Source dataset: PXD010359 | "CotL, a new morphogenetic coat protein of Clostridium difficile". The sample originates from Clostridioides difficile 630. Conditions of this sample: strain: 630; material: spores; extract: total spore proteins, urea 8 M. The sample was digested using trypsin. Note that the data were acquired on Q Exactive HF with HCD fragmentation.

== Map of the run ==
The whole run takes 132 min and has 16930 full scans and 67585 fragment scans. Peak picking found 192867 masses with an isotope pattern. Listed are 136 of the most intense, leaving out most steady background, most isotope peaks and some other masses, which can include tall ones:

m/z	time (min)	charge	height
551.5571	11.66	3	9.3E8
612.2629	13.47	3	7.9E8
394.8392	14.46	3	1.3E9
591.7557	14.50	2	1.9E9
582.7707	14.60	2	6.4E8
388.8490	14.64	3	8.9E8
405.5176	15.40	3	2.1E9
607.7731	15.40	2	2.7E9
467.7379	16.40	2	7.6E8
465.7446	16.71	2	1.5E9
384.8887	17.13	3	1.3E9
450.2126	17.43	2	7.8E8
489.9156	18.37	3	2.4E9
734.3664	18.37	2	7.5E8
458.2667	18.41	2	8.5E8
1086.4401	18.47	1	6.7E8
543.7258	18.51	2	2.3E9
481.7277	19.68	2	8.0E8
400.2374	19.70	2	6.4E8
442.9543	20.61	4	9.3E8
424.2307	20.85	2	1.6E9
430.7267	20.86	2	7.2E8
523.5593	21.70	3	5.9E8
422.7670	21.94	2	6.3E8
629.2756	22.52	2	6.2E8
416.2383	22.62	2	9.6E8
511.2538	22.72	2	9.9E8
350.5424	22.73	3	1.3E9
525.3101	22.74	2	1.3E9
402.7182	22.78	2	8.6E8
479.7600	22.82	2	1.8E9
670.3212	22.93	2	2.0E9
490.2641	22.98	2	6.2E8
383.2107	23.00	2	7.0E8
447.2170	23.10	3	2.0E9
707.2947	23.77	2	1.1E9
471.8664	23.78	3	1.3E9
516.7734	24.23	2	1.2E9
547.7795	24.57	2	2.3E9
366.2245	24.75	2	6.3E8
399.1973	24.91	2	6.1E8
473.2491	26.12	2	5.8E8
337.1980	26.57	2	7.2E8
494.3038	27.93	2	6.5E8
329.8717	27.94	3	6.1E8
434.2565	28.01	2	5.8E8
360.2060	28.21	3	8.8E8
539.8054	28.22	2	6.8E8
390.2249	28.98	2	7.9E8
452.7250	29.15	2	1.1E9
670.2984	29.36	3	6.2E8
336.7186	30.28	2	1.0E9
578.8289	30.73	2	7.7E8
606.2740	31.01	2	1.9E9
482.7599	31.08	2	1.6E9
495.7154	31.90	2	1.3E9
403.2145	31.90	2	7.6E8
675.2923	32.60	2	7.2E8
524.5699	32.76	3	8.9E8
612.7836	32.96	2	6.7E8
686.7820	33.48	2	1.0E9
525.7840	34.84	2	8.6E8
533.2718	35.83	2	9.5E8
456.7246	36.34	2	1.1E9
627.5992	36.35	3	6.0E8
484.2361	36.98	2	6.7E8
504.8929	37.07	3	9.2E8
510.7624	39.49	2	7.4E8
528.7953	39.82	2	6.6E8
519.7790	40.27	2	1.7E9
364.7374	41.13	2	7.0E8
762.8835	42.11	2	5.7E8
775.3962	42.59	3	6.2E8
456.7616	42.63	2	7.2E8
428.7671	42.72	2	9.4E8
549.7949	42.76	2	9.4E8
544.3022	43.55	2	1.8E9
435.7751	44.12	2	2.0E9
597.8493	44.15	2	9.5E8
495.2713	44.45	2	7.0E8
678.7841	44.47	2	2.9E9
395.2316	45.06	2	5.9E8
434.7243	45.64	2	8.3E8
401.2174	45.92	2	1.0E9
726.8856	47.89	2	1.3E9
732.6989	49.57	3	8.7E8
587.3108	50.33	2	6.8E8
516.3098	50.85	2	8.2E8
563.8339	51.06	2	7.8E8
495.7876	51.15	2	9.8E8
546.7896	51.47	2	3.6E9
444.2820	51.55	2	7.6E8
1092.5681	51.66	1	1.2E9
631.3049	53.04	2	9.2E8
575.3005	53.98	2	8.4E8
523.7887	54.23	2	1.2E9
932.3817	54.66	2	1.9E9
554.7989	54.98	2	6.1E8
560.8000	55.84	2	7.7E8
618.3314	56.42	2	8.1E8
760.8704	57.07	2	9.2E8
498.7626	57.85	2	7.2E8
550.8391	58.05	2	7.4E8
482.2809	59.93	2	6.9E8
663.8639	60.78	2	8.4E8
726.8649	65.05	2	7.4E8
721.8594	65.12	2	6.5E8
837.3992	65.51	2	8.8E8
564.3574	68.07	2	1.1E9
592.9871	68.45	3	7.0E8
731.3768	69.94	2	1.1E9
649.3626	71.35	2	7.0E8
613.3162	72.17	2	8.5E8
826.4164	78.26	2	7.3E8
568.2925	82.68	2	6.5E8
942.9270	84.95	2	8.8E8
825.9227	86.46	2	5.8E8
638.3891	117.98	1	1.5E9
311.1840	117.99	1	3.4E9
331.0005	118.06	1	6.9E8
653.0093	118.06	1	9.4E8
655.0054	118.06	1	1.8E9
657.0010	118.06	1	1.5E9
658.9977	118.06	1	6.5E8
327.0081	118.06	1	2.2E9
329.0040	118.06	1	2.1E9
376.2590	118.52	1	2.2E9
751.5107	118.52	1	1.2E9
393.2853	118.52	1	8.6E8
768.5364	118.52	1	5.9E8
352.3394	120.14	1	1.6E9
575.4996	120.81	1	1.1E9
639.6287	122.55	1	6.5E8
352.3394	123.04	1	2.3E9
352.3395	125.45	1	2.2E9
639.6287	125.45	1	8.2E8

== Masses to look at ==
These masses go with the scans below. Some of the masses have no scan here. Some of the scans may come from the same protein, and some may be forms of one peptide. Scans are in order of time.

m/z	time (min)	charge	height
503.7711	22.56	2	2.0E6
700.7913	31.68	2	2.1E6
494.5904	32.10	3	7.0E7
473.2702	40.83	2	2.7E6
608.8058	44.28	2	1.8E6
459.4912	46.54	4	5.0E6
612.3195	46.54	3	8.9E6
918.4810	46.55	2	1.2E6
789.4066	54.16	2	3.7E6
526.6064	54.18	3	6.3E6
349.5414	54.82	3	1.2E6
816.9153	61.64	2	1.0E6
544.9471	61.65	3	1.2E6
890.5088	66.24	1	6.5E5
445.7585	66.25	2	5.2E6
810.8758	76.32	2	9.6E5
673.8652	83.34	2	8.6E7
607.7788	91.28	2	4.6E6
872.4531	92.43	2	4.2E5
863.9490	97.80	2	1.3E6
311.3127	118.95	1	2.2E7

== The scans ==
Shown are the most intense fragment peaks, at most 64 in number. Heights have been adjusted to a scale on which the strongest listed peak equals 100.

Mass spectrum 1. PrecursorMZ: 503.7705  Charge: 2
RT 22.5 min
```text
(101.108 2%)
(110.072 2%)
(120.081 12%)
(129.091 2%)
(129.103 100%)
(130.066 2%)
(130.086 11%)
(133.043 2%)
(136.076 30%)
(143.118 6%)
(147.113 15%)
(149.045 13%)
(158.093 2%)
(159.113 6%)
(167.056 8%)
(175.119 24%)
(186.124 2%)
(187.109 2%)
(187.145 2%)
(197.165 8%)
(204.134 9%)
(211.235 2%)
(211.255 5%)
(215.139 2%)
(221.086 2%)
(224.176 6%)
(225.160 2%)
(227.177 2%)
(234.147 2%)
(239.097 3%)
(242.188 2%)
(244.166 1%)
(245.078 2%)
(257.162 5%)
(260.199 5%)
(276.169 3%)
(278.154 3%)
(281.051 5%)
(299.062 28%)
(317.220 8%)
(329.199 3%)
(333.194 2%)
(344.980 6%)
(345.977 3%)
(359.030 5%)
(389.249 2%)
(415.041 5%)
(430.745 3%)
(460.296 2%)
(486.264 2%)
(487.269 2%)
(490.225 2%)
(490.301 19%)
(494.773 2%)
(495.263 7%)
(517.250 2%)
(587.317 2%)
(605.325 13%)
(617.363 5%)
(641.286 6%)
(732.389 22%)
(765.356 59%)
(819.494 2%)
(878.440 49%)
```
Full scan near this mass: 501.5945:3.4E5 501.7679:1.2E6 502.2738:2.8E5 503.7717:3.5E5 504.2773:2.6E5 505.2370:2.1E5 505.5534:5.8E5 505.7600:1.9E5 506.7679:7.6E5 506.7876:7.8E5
Shortlist:
1) KLC(+57.02)DTLTR (confidence 99%)
Peak labels: 175.119 = y1 +R, 276.169 = y2 +T, 389.249 = y3 +L, 490.301 = y4 +T, 605.325 = y5 +D, 765.356 = y6 +C(+57.02), 878.440 = y7 +L, 242.188 = b2 +KL, 517.250 = b4 +C(+57.02)D, 158.093 = y1-NH3, 587.317 = y5-H2O, 224.176 = b2-H2O, 225.160 = b2-NH3, 101.108 = a1, 494.773 = precursor-H2O 2+, 495.263 = precursor-NH3 2+, 133.043 = C(cam) immonium

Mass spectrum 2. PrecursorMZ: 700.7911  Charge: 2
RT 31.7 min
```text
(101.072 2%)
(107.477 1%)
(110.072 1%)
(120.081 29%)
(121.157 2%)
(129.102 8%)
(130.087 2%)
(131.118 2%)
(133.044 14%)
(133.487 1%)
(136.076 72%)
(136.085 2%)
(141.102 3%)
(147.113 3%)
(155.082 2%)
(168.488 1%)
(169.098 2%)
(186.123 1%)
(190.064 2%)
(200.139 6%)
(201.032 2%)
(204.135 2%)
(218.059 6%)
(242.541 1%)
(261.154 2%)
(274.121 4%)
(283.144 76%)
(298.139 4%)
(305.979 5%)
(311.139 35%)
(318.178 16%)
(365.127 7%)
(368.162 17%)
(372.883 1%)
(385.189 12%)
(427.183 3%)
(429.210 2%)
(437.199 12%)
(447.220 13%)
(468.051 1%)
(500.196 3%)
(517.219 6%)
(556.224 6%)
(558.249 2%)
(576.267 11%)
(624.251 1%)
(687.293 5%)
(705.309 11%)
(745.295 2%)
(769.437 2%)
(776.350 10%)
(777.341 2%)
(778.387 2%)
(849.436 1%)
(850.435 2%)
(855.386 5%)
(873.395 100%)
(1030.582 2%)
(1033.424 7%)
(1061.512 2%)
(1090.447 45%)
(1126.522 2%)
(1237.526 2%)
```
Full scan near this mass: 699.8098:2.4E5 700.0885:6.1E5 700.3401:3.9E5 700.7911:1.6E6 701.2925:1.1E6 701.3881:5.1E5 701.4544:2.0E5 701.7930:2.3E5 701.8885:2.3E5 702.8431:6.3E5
Shortlist:
1) YFGC(+57.02)PAEEEGGGK (confidence 99%)
Peak labels: 147.113 = y1 +K, 204.135 = y2 +G, 261.154 = y3 +G, 318.178 = y4 +G, 447.220 = y5 +E, 576.267 = y6 +E, 705.309 = y7 +E, 776.350 = y8 +A, 873.395 = y9 +P, 437.199 = y9 2+, 1033.424 = y10 +C(+57.02), 517.219 = y10 2+, 1090.447 = y11 +G, 1237.526 = y12 +F, 311.139 = b2 +YF, 368.162 = b3 +G, 129.102 = y1-H2O, 130.087 = y1-NH3, 186.123 = y2-H2O, 429.210 = y5-H2O, 558.249 = y6-H2O, 687.293 = y7-H2O, 855.386 = y9-H2O, 283.144 = a2, 141.102 = internal PA-CO, 169.098 = internal PA, 190.064 = internal GC(+57.02)-CO, 218.059 = internal GC(+57.02), 298.139 = internal PAE, 365.127 = internal FGC(+57.02), 427.183 = internal PAEE, 556.224 = internal PAEEE, 120.081 = F immonium, 133.044 = C(cam) immonium, 136.076 = Y immonium

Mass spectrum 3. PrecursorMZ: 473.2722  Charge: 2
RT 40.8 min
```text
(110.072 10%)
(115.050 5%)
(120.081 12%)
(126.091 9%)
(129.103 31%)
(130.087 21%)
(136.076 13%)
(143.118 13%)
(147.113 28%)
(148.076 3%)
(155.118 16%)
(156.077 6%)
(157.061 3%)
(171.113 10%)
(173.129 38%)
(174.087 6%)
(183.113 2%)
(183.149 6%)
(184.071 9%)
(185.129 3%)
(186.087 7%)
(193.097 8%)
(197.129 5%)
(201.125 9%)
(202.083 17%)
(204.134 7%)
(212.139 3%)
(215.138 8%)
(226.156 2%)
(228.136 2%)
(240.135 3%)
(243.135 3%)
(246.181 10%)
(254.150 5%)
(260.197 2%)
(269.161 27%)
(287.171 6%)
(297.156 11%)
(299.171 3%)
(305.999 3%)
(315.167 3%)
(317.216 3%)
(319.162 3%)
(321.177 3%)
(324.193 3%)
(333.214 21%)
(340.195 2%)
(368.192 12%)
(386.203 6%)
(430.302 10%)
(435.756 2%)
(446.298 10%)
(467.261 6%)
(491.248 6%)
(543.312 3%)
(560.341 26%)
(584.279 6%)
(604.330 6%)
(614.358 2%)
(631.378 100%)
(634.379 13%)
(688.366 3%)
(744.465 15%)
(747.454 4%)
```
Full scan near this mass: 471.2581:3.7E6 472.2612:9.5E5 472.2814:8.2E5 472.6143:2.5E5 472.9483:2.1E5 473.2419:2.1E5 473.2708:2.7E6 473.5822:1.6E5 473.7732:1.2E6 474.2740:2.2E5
Shortlist:
1) GGSLANLSVK (confidence 99%)
Peak labels: 147.113 = y1 +K, 246.181 = y2 +V, 333.214 = y3 +S, 446.298 = y4 +L, 560.341 = y5 +N, 631.378 = y6 +A, 744.465 = y7 +L, 115.050 = b2 +GG, 202.083 = b3 +S, 315.167 = b4 +L, 386.203 = b5 +A, 129.103 = y1-H2O, 130.087 = y1-NH3, 543.312 = y5-NH3, 614.358 = y6-NH3, 435.756 = y9-H2O 2+, 184.071 = b3-H2O, 297.156 = b4-H2O, 368.192 = b5-H2O, 174.087 = a3, 287.171 = a4, 173.129 = internal SL-CO, 183.113 = internal SL-H2O, 185.129 = internal LA, 186.087 = internal AN, 201.125 = internal SL, 228.136 = internal NL, 299.171 = internal LAN

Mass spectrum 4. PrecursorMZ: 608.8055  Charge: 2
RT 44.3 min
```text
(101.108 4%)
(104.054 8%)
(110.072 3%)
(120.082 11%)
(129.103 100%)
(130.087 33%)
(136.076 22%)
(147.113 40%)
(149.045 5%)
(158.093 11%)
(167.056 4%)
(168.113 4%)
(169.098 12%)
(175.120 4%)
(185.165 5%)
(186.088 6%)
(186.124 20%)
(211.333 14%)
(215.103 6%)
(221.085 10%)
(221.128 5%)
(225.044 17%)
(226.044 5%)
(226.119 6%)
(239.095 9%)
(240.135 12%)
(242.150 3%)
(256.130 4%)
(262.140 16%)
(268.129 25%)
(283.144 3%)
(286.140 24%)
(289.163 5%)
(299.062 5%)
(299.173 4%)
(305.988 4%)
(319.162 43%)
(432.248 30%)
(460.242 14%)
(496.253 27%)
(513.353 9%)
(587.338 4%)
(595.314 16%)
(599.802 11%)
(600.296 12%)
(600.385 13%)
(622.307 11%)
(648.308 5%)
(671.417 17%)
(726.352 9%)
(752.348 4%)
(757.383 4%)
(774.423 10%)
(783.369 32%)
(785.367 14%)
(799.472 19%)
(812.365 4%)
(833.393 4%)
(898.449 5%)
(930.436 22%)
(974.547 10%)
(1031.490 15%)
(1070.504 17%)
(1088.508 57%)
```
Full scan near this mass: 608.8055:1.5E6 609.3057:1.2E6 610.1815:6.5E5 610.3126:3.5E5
Shortlist:
1) KGTFGMYLGDK (confidence 99%)
Peak labels: 147.113 = y1 +K, 262.140 = y2 +D, 319.162 = y3 +G, 432.248 = y4 +L, 595.314 = y5 +Y, 726.352 = y6 +M, 783.369 = y7 +G, 930.436 = y8 +F, 1031.490 = y9 +T, 1088.508 = y10 +G, 186.124 = b2 +KG, 622.307 = b6, 785.367 = b7 +Y, 898.449 = b8 +L, 1070.504 = b10 +GD, 129.103 = y1-H2O, 130.087 = y1-NH3, 168.113 = b2-H2O, 169.098 = b2-NH3, 101.108 = a1, 599.802 = precursor-H2O 2+, 600.296 = precursor-NH3 2+, 286.140 = internal LGD, 104.054 = M immonium, 120.082 = F immonium, 136.076 = Y immonium

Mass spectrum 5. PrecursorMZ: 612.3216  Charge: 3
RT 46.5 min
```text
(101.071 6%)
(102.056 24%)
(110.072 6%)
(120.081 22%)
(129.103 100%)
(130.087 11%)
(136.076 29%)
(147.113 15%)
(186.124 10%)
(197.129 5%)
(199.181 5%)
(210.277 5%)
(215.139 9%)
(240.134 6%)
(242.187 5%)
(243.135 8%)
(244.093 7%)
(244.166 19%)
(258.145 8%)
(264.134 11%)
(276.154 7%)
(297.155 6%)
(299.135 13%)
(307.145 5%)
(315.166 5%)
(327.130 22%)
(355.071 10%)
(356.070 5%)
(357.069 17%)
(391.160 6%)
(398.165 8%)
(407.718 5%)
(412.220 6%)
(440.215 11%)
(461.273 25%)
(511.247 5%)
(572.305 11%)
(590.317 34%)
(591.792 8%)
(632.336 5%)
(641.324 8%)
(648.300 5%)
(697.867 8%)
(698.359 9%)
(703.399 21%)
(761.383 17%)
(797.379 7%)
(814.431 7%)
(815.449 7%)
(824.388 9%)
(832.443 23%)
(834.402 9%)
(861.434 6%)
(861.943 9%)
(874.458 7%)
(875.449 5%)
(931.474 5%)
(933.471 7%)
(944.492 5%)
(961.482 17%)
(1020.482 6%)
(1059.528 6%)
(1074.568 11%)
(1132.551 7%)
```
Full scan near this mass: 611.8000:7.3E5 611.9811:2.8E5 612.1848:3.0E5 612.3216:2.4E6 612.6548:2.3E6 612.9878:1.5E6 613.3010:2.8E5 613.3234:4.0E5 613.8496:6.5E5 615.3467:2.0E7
Shortlist:
1) IKENFELEEIEGKEK (confidence 99%)
Peak labels: 147.113 = y1 +K, 276.154 = y2 +E, 461.273 = y4 +GK, 590.317 = y5 +E, 703.399 = y6 +I, 832.443 = y7 +E, 961.482 = y8 +E, 1074.568 = y9 +L, 797.379 = y13 2+, 861.434 = y14 2+ +K, 242.187 = b2 +IK, 632.336 = b5 +ENF, 761.383 = b6 +E, 874.458 = b7 +L, 1132.551 = b9 +EE, 129.103 = y1-H2O, 130.087 = y1-NH3, 258.145 = y2-H2O, 572.305 = y5-H2O, 814.431 = y7-H2O, 407.718 = y7-H2O 2+, 297.155 = internal EGK-H2O, 315.166 = internal EGK, 391.160 = internal ENF, 102.056 = E immonium, 120.081 = F immonium, 861.943 = y14 2+ 13C

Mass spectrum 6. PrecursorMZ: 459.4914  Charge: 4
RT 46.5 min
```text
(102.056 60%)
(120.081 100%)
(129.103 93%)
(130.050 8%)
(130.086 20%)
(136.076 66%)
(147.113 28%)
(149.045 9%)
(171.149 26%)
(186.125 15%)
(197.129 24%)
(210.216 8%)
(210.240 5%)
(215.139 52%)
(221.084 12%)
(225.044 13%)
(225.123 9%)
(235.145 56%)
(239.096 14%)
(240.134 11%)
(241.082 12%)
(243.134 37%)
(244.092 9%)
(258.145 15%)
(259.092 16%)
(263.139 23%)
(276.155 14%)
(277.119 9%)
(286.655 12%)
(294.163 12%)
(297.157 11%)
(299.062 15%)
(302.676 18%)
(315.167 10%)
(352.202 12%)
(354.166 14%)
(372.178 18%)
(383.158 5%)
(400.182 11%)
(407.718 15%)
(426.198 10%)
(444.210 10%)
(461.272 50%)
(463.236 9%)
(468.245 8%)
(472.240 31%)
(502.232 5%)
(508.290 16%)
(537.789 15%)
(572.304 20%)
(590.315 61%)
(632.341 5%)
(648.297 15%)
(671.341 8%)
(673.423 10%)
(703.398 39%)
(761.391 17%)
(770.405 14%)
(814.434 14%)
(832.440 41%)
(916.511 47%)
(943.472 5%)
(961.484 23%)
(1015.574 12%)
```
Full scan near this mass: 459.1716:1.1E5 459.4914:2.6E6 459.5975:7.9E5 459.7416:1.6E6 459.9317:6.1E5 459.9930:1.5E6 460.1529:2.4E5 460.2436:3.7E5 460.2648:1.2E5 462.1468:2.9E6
Same neutral mass as scan 5, at another charge and at about the same time. The peaks in common include scan 5's b5, y1, y2, y4, y5, y6, y7 and y8.
Shortlist:
1) IKENFELEEIEGKEK (confidence 99%)
Peak labels: 147.113 = y1 +K, 276.155 = y2 +E, 461.272 = y4 +GK, 590.315 = y5 +E, 703.398 = y6 +I, 352.202 = y6 2+, 832.440 = y7 +E, 961.484 = y8 +E, 537.789 = y9 2+ +L, 632.341 = b5, 129.103 = y1-H2O, 130.086 = y1-NH3, 258.145 = y2-H2O, 572.304 = y5-H2O, 286.655 = y5-H2O 2+, 814.434 = y7-H2O, 407.718 = y7-H2O 2+, 943.472 = y8-H2O, 472.240 = y8-H2O 2+, 468.245 = b4-NH3, 297.157 = internal EGK-H2O, 315.167 = internal EGK, 354.166 = internal ELE-H2O, 372.178 = internal ELE, 444.210 = internal EGKE, 102.056 = E immonium, 120.081 = F immonium

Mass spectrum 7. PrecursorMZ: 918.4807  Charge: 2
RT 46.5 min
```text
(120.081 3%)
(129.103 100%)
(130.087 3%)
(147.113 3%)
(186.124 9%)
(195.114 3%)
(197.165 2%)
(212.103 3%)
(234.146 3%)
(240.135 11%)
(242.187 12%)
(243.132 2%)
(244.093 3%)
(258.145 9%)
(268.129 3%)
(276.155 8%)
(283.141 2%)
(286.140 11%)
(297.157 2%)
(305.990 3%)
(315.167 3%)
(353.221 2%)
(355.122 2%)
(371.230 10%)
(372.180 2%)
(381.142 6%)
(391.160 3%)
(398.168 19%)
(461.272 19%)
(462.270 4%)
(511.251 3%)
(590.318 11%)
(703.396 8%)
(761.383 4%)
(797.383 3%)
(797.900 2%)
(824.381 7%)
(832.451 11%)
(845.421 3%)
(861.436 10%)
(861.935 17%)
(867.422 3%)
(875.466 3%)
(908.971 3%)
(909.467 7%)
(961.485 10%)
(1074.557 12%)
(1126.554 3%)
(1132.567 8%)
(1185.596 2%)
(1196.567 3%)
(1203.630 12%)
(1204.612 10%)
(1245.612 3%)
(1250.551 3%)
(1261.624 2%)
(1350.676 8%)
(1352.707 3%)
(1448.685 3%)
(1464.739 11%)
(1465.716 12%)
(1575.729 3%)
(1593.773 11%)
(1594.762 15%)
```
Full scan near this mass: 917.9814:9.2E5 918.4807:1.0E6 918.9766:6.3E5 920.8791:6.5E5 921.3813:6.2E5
Shortlist:
1) IKENFELEEIEGKEK selected as M+1 (confidence 99%)
Peak labels: 147.113 = y1 +K, 276.155 = y2 +E, 461.272 = y4 +GK, 590.318 = y5 +E, 703.396 = y6 +I, 832.451 = y7 +E, 961.485 = y8 +E, 1074.557 = y9 +L, 1203.630 = y10 +E, 1350.676 = y11 +F, 1464.739 = y12 +N, 1593.773 = y13 +E, 797.383 = y13 2+, 861.436 = y14 2+ +K, 242.187 = b2 +IK, 371.230 = b3 +E, 761.383 = b6 +NFE, 1132.567 = b9 +LEE, 1245.612 = b10 +I, 129.103 = y1-H2O, 130.087 = y1-NH3, 258.145 = y2-H2O, 1185.596 = y10-H2O, 1575.729 = y13-H2O, 353.221 = b3-H2O, 908.971 = precursor-H2O 2+, 909.467 = precursor-NH3 2+, 186.124 = internal GK, 244.093 = internal EN, 297.157 = internal EGK-H2O, 315.167 = internal EGK, 372.180 = internal ELE, 391.160 = internal ENF, 120.081 = F immonium, 861.935 = y14 2+ 13C

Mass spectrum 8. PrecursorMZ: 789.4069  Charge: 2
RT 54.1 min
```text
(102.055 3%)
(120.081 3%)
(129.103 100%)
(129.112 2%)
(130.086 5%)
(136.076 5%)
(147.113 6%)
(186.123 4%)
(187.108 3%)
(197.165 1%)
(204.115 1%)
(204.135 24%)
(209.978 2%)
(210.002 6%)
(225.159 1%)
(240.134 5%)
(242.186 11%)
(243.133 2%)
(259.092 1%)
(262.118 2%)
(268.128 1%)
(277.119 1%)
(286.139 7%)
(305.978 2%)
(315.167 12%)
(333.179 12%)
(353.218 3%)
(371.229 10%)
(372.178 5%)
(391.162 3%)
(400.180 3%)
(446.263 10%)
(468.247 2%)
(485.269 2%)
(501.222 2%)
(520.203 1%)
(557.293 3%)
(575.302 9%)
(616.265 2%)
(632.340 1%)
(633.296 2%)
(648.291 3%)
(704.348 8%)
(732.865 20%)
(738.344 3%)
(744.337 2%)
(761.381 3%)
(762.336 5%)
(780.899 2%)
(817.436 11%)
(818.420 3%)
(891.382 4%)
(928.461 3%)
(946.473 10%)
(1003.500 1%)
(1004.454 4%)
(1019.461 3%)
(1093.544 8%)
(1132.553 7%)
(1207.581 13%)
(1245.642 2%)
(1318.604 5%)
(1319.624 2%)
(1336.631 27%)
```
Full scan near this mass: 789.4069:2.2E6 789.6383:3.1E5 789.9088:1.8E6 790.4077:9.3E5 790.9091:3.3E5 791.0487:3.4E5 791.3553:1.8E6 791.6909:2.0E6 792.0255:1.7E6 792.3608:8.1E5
Relative to scan 6, the neutral mass is about 257.14 Da lighter. The peaks in common include scan 6's b5 and y1. Shifted by that mass: scan 6's y4 to 204.135 (y2 here), y5 to 333.179 (y3 here), y6 to 446.263 (y4 here), y7 to 575.302 (y5 here), y8 to 704.348 (y6 here).
Shortlist:
1) IKENFELEEIEGK (confidence 99%)
Peak labels: 147.113 = y1 +K, 204.135 = y2 +G, 333.179 = y3 +E, 446.263 = y4 +I, 575.302 = y5 +E, 704.348 = y6 +E, 817.436 = y7 +L, 946.473 = y8 +E, 1093.544 = y9 +F, 1207.581 = y10 +N, 1336.631 = y11 +E, 732.865 = y12 2+ +K, 242.186 = b2 +IK, 371.229 = b3 +E, 485.269 = b4 +N, 632.340 = b5 +F, 761.381 = b6 +E, 1003.500 = b8 +LE, 1132.553 = b9 +E, 1245.642 = b10 +I, 129.103 = y1-H2O, 130.086 = y1-NH3, 186.123 = y2-H2O, 187.108 = y2-NH3, 315.167 = y3-H2O, 557.293 = y5-H2O, 928.461 = y8-H2O, 1318.604 = y11-H2O, 225.159 = b2-NH3, 353.218 = b3-H2O, 468.247 = b4-NH3, 780.899 = precursor-NH3 2+, 243.133 = internal EL, 259.092 = internal EE, 262.118 = internal NF, 277.119 = internal FE, 372.178 = internal ELE, 391.162 = internal ENF, 501.222 = internal ELEE, 520.203 = internal ENFE, 102.055 = E immonium, 120.081 = F immonium

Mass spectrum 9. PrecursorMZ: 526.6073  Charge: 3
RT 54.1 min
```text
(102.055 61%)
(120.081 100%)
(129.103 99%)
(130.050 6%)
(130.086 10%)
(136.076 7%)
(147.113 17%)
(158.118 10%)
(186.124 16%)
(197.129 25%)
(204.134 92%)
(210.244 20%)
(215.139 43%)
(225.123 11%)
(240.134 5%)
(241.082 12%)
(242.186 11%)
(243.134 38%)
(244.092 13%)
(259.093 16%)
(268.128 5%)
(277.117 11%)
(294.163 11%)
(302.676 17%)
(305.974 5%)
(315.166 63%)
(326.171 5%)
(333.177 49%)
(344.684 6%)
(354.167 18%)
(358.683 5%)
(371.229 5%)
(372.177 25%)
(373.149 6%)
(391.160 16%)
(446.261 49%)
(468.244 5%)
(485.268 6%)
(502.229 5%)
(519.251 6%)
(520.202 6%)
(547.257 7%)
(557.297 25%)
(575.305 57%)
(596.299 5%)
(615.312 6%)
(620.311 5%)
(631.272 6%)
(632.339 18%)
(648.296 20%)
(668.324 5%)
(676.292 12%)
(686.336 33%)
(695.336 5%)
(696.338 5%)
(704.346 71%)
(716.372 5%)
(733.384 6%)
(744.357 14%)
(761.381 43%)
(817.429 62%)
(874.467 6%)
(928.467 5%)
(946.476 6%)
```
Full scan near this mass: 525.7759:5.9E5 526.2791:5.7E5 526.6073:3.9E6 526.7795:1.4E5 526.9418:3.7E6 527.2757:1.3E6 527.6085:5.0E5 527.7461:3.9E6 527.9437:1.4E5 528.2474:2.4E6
The same neutral mass as scan 8, in a different charge state and at about the same time. The peaks in common include scan 8's y1, y2, y3, y4, y5, y6, y7 and y8.
Shortlist:
1) IKENFELEEIEGK (confidence 99%)
Peak labels: 147.113 = y1 +K, 204.134 = y2 +G, 333.177 = y3 +E, 446.261 = y4 +I, 575.305 = y5 +E, 704.346 = y6 +E, 817.429 = y7 +L, 946.476 = y8 +E, 242.186 = b2 +IK, 371.229 = b3 +E, 485.268 = b4 +N, 632.339 = b5 +F, 761.381 = b6 +E, 874.467 = b7 +L, 129.103 = y1-H2O, 130.086 = y1-NH3, 186.124 = y2-H2O, 315.166 = y3-H2O, 557.297 = y5-H2O, 686.336 = y6-H2O, 928.467 = y8-H2O, 468.244 = b4-NH3, 615.312 = b5-NH3, 744.357 = b6-NH3, 733.384 = a6, 215.139 = internal EL-CO, 225.123 = internal EL-H2O, 241.082 = internal EE-H2O, 243.134 = internal EL, 244.092 = internal EN, 259.093 = internal EE, 277.117 = internal FE, 354.167 = internal ELE-H2O, 372.177 = internal ELE, 373.149 = internal ENF-H2O, 391.160 = internal ENF, 520.202 = internal ENFE, 102.055 = E immonium, 120.081 = F immonium

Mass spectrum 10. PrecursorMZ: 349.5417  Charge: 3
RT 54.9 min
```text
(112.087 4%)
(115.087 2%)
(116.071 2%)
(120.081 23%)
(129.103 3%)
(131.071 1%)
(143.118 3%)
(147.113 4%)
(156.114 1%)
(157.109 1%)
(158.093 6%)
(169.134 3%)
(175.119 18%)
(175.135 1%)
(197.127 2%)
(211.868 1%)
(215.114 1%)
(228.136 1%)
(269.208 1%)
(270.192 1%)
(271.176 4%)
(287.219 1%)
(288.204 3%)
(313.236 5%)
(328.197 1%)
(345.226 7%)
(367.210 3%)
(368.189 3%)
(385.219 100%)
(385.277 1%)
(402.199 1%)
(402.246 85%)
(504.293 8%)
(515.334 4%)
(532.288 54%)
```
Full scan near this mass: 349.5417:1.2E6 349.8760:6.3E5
Shortlist:
1) RIDFIGGIR (confidence 99%)
Peak labels: 175.119 = y1 +R, 288.204 = y2 +I, 345.226 = y3 +G, 402.246 = y4 +G, 515.334 = y5 +I, 270.192 = b2 +RI, 385.219 = b3 +D, 532.288 = b4 +F, 157.109 = y1-H2O, 158.093 = y1-NH3, 271.176 = y2-NH3, 328.197 = y3-NH3, 367.210 = b3-H2O, 368.189 = b3-NH3, 504.293 = a4, 228.136 = internal IGG, 112.087 = R-NH3 immonium, 120.081 = F immonium

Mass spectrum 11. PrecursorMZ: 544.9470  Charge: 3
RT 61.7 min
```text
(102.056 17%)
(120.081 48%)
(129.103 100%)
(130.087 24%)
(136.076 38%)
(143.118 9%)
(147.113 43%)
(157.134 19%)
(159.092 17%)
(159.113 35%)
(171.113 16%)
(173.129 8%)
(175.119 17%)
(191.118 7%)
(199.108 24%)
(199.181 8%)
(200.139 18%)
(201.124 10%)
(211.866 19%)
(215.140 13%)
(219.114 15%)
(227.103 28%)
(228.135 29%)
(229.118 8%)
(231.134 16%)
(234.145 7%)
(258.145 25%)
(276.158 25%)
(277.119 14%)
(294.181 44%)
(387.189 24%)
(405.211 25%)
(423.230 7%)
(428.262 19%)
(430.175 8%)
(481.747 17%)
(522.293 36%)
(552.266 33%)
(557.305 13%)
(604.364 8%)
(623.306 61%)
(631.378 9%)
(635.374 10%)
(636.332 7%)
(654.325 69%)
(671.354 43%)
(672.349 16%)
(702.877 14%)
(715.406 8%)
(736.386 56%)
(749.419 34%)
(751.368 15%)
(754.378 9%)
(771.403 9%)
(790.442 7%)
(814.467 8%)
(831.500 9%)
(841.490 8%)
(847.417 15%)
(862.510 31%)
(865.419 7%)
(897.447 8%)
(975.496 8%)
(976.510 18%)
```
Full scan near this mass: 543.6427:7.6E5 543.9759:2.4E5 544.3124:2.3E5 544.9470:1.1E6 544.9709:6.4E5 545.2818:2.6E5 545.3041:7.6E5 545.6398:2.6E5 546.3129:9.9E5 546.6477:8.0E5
Shortlist:
1) KIWENPELAFEEK (confidence 99%)
Peak labels: 147.113 = y1 +K, 276.158 = y2 +E, 552.266 = y4 +FE, 623.306 = y5 +A, 736.386 = y6 +L, 865.419 = y7 +E, 481.747 = y8 2+ +P, 428.262 = b3 +KIW, 557.305 = b4 +E, 671.354 = b5 +N, 897.447 = b7 +PE, 129.103 = y1-H2O, 130.087 = y1-NH3, 258.145 = y2-H2O, 387.189 = y3-H2O, 847.417 = y7-H2O, 654.325 = b5-NH3, 751.368 = b6-NH3, 191.118 = internal AF-CO, 199.108 = internal PE-CO, 219.114 = internal AF, 227.103 = internal PE, 277.119 = internal FE, 430.175 = internal WEN, 102.056 = E immonium, 120.081 = F immonium, 159.092 = W immonium

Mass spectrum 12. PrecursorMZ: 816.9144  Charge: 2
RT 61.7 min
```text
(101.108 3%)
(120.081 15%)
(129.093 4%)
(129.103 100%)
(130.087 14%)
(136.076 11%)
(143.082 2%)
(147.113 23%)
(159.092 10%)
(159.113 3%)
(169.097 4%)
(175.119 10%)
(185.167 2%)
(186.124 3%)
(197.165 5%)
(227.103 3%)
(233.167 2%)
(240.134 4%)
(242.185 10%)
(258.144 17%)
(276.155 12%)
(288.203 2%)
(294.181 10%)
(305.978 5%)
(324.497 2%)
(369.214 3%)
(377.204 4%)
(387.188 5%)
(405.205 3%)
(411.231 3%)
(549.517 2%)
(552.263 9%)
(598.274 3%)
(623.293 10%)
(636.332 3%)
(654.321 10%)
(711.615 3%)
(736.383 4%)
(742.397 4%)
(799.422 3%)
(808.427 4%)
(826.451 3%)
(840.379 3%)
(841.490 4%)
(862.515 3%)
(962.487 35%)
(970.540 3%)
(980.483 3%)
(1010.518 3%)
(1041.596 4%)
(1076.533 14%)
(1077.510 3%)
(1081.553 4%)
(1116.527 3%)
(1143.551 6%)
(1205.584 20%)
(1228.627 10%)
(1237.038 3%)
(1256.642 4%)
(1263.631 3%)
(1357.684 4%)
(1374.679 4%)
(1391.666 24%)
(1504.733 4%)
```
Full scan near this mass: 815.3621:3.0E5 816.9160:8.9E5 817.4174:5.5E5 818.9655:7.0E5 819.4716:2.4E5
The same neutral mass as scan 11, at another charge and at about the same time. Recurring here: scan 11's y1, y2, y4, y5 and y6.
Shortlist:
1) KIWENPELAFEEK (confidence 99%)
Peak labels: 147.113 = y1 +K, 276.155 = y2 +E, 405.205 = y3 +E, 552.263 = y4 +F, 623.293 = y5 +A, 736.383 = y6 +L, 962.487 = y8 +PE, 1076.533 = y9 +N, 1205.584 = y10 +E, 1391.666 = y11 +W, 1504.733 = y12 +I, 242.185 = b2 +KI, 1010.518 = b8, 1081.553 = b9 +A, 1228.627 = b10 +F, 1357.684 = b11 +E, 129.103 = y1-H2O, 130.087 = y1-NH3, 258.144 = y2-H2O, 387.188 = y3-H2O, 654.321 = b5-NH3, 101.108 = a1, 227.103 = internal PE, 120.081 = F immonium, 159.092 = W immonium

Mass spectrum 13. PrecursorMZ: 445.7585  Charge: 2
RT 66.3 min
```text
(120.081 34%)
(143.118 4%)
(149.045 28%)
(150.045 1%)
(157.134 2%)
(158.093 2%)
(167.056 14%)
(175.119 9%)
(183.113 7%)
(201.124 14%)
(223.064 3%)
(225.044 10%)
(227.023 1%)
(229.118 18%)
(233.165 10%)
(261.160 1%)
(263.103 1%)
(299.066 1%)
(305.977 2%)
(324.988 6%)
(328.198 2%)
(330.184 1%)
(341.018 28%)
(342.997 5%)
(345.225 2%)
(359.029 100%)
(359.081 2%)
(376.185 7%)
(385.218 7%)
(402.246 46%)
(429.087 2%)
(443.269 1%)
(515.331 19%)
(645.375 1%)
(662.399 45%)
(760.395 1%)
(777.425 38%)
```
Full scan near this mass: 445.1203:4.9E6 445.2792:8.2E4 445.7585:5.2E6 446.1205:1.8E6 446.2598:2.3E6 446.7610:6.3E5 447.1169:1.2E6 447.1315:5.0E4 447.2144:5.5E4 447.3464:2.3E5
Compared with scan 10, this peptide measures about 156.10 Da lighter. Shared peaks include that scan's y1, y3, y4 and y5. Moved by the same mass: that scan's b3 to 229.118 (b2 here), b4 to 376.185 (b3 here).
Shortlist:
1) IDFIGGIR (confidence 99%)
Peak labels: 175.119 = y1 +R, 345.225 = y3 +GI, 402.246 = y4 +G, 515.331 = y5 +I, 662.399 = y6 +F, 777.425 = y7 +D, 229.118 = b2 +ID, 376.185 = b3 +F, 158.093 = y1-NH3, 328.198 = y3-NH3, 385.218 = y4-NH3, 645.375 = y6-NH3, 760.395 = y7-NH3, 201.124 = a2, 233.165 = internal FI-CO, 261.160 = internal FI, 263.103 = internal DF, 120.081 = F immonium

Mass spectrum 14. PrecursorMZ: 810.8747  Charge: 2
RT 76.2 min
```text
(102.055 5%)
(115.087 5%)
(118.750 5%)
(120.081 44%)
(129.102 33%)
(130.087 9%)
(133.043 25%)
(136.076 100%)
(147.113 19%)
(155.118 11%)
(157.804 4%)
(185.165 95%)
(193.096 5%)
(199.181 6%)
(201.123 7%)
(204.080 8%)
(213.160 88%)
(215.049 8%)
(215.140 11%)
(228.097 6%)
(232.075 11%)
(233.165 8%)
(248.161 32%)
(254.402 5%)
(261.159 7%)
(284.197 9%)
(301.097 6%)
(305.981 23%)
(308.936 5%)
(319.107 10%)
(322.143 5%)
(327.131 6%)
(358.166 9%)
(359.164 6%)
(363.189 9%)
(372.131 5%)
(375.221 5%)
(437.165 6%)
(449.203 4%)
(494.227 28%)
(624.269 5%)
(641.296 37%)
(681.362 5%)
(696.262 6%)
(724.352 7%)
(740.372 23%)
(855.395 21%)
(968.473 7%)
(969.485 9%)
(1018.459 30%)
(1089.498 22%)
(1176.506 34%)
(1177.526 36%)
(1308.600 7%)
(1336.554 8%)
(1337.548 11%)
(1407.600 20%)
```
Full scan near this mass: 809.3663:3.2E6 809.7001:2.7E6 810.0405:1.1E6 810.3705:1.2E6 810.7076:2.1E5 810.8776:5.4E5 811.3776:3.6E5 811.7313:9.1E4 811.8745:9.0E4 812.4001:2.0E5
Shortlist:
1) VLAC(+57.02)SAYDVFMDTK selected as M+1 (confidence 99%)
Peak labels: 147.113 = y1 +K, 248.161 = y2 +T, 363.189 = y3 +D, 494.227 = y4 +M, 641.296 = y5 +F, 740.372 = y6 +V, 855.395 = y7 +D, 1018.459 = y8 +Y, 1089.498 = y9 +A, 1336.554 = y11 +C(+57.02)S, 1407.600 = y12 +A, 213.160 = b2 +VL, 284.197 = b3 +A, 129.102 = y1-H2O, 130.087 = y1-NH3, 624.269 = y5-NH3, 185.165 = a2, 204.080 = internal AC(+57.02)-CO, 232.075 = internal AC(+57.02), 301.097 = internal AC(+57.02)S-H2O, 319.107 = internal AC(+57.02)S, 322.143 = internal SAY, 437.165 = internal SAYD, 449.203 = internal AYDV, 120.081 = F immonium, 133.043 = C(cam) immonium, 136.076 = Y immonium, 1337.548 = y11 13C

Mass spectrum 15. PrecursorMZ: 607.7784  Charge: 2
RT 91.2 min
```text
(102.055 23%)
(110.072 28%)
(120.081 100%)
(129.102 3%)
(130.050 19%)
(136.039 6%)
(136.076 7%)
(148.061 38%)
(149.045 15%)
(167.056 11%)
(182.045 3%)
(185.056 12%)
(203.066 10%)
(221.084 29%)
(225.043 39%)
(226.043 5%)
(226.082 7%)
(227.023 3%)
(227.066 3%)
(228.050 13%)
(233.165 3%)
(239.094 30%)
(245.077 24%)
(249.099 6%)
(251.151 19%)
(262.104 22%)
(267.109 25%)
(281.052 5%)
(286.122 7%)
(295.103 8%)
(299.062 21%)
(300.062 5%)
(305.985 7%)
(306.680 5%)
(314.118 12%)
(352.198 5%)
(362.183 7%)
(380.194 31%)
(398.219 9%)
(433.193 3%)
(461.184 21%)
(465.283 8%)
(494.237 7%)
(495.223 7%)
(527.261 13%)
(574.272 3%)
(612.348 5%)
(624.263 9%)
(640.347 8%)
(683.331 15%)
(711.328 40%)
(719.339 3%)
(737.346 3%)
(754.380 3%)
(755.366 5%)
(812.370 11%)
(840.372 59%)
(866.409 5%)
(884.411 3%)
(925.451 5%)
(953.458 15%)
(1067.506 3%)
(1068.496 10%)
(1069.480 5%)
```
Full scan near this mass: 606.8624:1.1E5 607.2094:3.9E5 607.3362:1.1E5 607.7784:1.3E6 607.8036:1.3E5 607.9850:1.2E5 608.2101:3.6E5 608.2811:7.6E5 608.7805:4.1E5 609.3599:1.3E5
Shortlist:
1) C(+39.99)GLFLHEINE (confidence 70%)
Peak labels: 148.061 = y1 +E, 262.104 = y2 +N, 754.380 = y6, 314.118 = b3 +C(+39.99)GL, 461.184 = b4 +F, 574.272 = b5 +L, 711.328 = b6 +H, 840.372 = b7 +E, 953.458 = b8 +I, 1067.506 = b9 +N, 130.050 = y1-H2O, 245.077 = y2-NH3, 624.263 = y5-NH3, 737.346 = y6-NH3, 884.411 = y7-NH3, 286.122 = a3, 433.193 = a4, 683.331 = a6, 249.099 = internal HE-H2O, 251.151 = internal LH, 267.109 = internal HE, 362.183 = internal LHE-H2O, 380.194 = internal LHE, 398.219 = internal FLH, 494.237 = internal HEIN, 527.261 = internal FLHE, 102.055 = E immonium, 110.072 = H immonium, 120.081 = F immonium

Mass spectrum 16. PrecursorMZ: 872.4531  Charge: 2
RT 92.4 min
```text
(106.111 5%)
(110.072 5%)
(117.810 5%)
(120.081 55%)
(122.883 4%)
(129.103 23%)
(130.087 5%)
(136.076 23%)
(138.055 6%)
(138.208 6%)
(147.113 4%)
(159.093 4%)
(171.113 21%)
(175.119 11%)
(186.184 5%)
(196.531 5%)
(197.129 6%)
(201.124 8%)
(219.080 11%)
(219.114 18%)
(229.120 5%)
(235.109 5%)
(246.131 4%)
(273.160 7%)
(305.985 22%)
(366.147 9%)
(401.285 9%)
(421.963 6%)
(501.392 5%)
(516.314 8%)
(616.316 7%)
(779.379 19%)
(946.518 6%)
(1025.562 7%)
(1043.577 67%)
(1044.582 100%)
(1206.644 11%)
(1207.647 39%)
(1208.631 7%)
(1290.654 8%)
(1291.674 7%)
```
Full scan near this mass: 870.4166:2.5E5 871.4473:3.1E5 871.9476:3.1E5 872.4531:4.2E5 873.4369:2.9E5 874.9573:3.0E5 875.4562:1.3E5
Shortlist:
1) VAFAM(+15.99)YPTSIEDLIR selected as M+2 (confidence 99%)
Peak labels: 175.119 = y1 +R, 401.285 = y3 +LI, 516.314 = y4 +D, 946.518 = y8, 1043.577 = y9 +P, 1206.644 = y10 +Y, 171.113 = b2 +VA, 1025.562 = y9-H2O, 366.147 = internal FAM(+15.99), 120.081 = F immonium, 136.076 = Y immonium, 1044.582 = y9 13C, 1207.647 = y10 13C

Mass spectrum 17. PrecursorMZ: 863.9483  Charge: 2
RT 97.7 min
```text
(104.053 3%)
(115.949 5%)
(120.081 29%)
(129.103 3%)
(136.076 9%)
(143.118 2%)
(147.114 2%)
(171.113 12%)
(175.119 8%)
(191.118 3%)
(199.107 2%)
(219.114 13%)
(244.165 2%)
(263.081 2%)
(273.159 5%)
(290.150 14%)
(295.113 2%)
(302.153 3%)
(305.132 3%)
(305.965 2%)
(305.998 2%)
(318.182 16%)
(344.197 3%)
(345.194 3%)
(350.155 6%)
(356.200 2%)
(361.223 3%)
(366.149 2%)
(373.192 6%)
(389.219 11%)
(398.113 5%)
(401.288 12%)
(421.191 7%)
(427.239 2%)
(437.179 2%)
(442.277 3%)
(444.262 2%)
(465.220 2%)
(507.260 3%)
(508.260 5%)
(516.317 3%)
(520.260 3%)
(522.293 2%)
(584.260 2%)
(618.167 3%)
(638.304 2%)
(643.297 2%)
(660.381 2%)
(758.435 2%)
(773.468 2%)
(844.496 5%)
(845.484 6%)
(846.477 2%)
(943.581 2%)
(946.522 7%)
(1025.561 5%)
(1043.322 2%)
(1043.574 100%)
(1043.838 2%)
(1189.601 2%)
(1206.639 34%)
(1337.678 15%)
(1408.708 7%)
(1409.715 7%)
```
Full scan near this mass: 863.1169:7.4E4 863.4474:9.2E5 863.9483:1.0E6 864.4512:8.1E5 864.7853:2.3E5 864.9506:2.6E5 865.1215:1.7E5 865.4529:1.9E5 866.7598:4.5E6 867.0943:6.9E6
Shortlist:
1) VAFAMYPTSIEDLIR selected as M+1 (confidence 99%)
Peak labels: 175.119 = y1 +R, 401.288 = y3 +LI, 516.317 = y4 +D, 758.435 = y6 +IE, 946.522 = y8 +TS, 1043.574 = y9 +P, 522.293 = y9 2+, 1206.639 = y10 +Y, 1337.678 = y11 +M, 1408.708 = y12 +A, 171.113 = b2 +VA, 318.182 = b3 +F, 389.219 = b4 +A, 520.260 = b5 +M, 1025.561 = y9-H2O, 1189.601 = y10-NH3, 143.118 = a2, 361.223 = a4, 191.118 = internal AF-CO, 199.107 = internal PT, 219.114 = internal AF, 290.150 = internal AFA, 295.113 = internal MY, 350.155 = internal FAM, 366.149 = internal AMY, 421.191 = internal AFAM, 643.297 = internal PTSIED, 104.053 = M immonium, 120.081 = F immonium, 136.076 = Y immonium, 1409.715 = y12 13C

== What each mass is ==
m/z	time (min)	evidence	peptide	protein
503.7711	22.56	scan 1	KLC(+57.02)DTLTR	Glutamate carboxypeptidase (Q18A44)
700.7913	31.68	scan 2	YFGC(+57.02)PAEEEGGGK	Glutamate carboxypeptidase (Q18A44)
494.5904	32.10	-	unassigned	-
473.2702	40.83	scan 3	GGSLANLSVK	Glutamate carboxypeptidase (Q18A44)
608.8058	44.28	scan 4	KGTFGMYLGDK	SpoOJ/ParA/ParB/repB family protein (Q18AJ7)
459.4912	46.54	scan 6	IKENFELEEIEGKEK	SpoOJ/ParA/ParB/repB family protein (Q18AJ7)
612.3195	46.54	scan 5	IKENFELEEIEGKEK	SpoOJ/ParA/ParB/repB family protein (Q18AJ7)
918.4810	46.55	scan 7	IKENFELEEIEGKEK selected as M+1	SpoOJ/ParA/ParB/repB family protein (Q18AJ7)
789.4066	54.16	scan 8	IKENFELEEIEGK	SpoOJ/ParA/ParB/repB family protein (Q18AJ7)
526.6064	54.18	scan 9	IKENFELEEIEGK	SpoOJ/ParA/ParB/repB family protein (Q18AJ7)
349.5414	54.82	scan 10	RIDFIGGIR	SpoOJ/ParA/ParB/repB family protein (Q18AJ7)
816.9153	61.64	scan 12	KIWENPELAFEEK	Glutamate carboxypeptidase (Q18A44)
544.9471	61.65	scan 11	KIWENPELAFEEK	Glutamate carboxypeptidase (Q18A44)
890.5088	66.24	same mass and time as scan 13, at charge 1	IDFIGGIR	SpoOJ/ParA/ParB/repB family protein (Q18AJ7)
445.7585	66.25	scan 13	IDFIGGIR	SpoOJ/ParA/ParB/repB family protein (Q18AJ7)
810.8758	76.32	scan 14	VLAC(+57.02)SAYDVFMDTK selected as M+1	Glutamate carboxypeptidase (Q18A44)
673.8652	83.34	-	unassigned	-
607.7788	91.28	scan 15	C(+39.99)GLFLHEINE (uncertain)	SpoOJ/ParA/ParB/repB family protein (Q18AJ7), if the peptide is right
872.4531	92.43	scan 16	VAFAM(+15.99)YPTSIEDLIR selected as M+2	SpoOJ/ParA/ParB/repB family protein (Q18AJ7)
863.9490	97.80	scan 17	VAFAMYPTSIEDLIR selected as M+1	SpoOJ/ParA/ParB/repB family protein (Q18AJ7)
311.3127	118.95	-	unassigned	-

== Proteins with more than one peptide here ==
- Scans 1, 2, 3, 11, 12 and 14: 5 peptides of Glutamate carboxypeptidase (CD630_08490, Q18A44). These scans cover residues 22-34, 135-147, 176-185, 326-333 and 420-433 of its 455 residues.
- Scans 4, 5, 6, 7, 8, 9, 10, 13, 16 and 17: 6 peptides of SpoOJ/ParA/ParB/repB family protein (CD630_09960, Q18AJ7). These scans cover residues 275-289, 295-305, 349-357 and 372-386 of its 416 residues. Scan 15 may belong here too.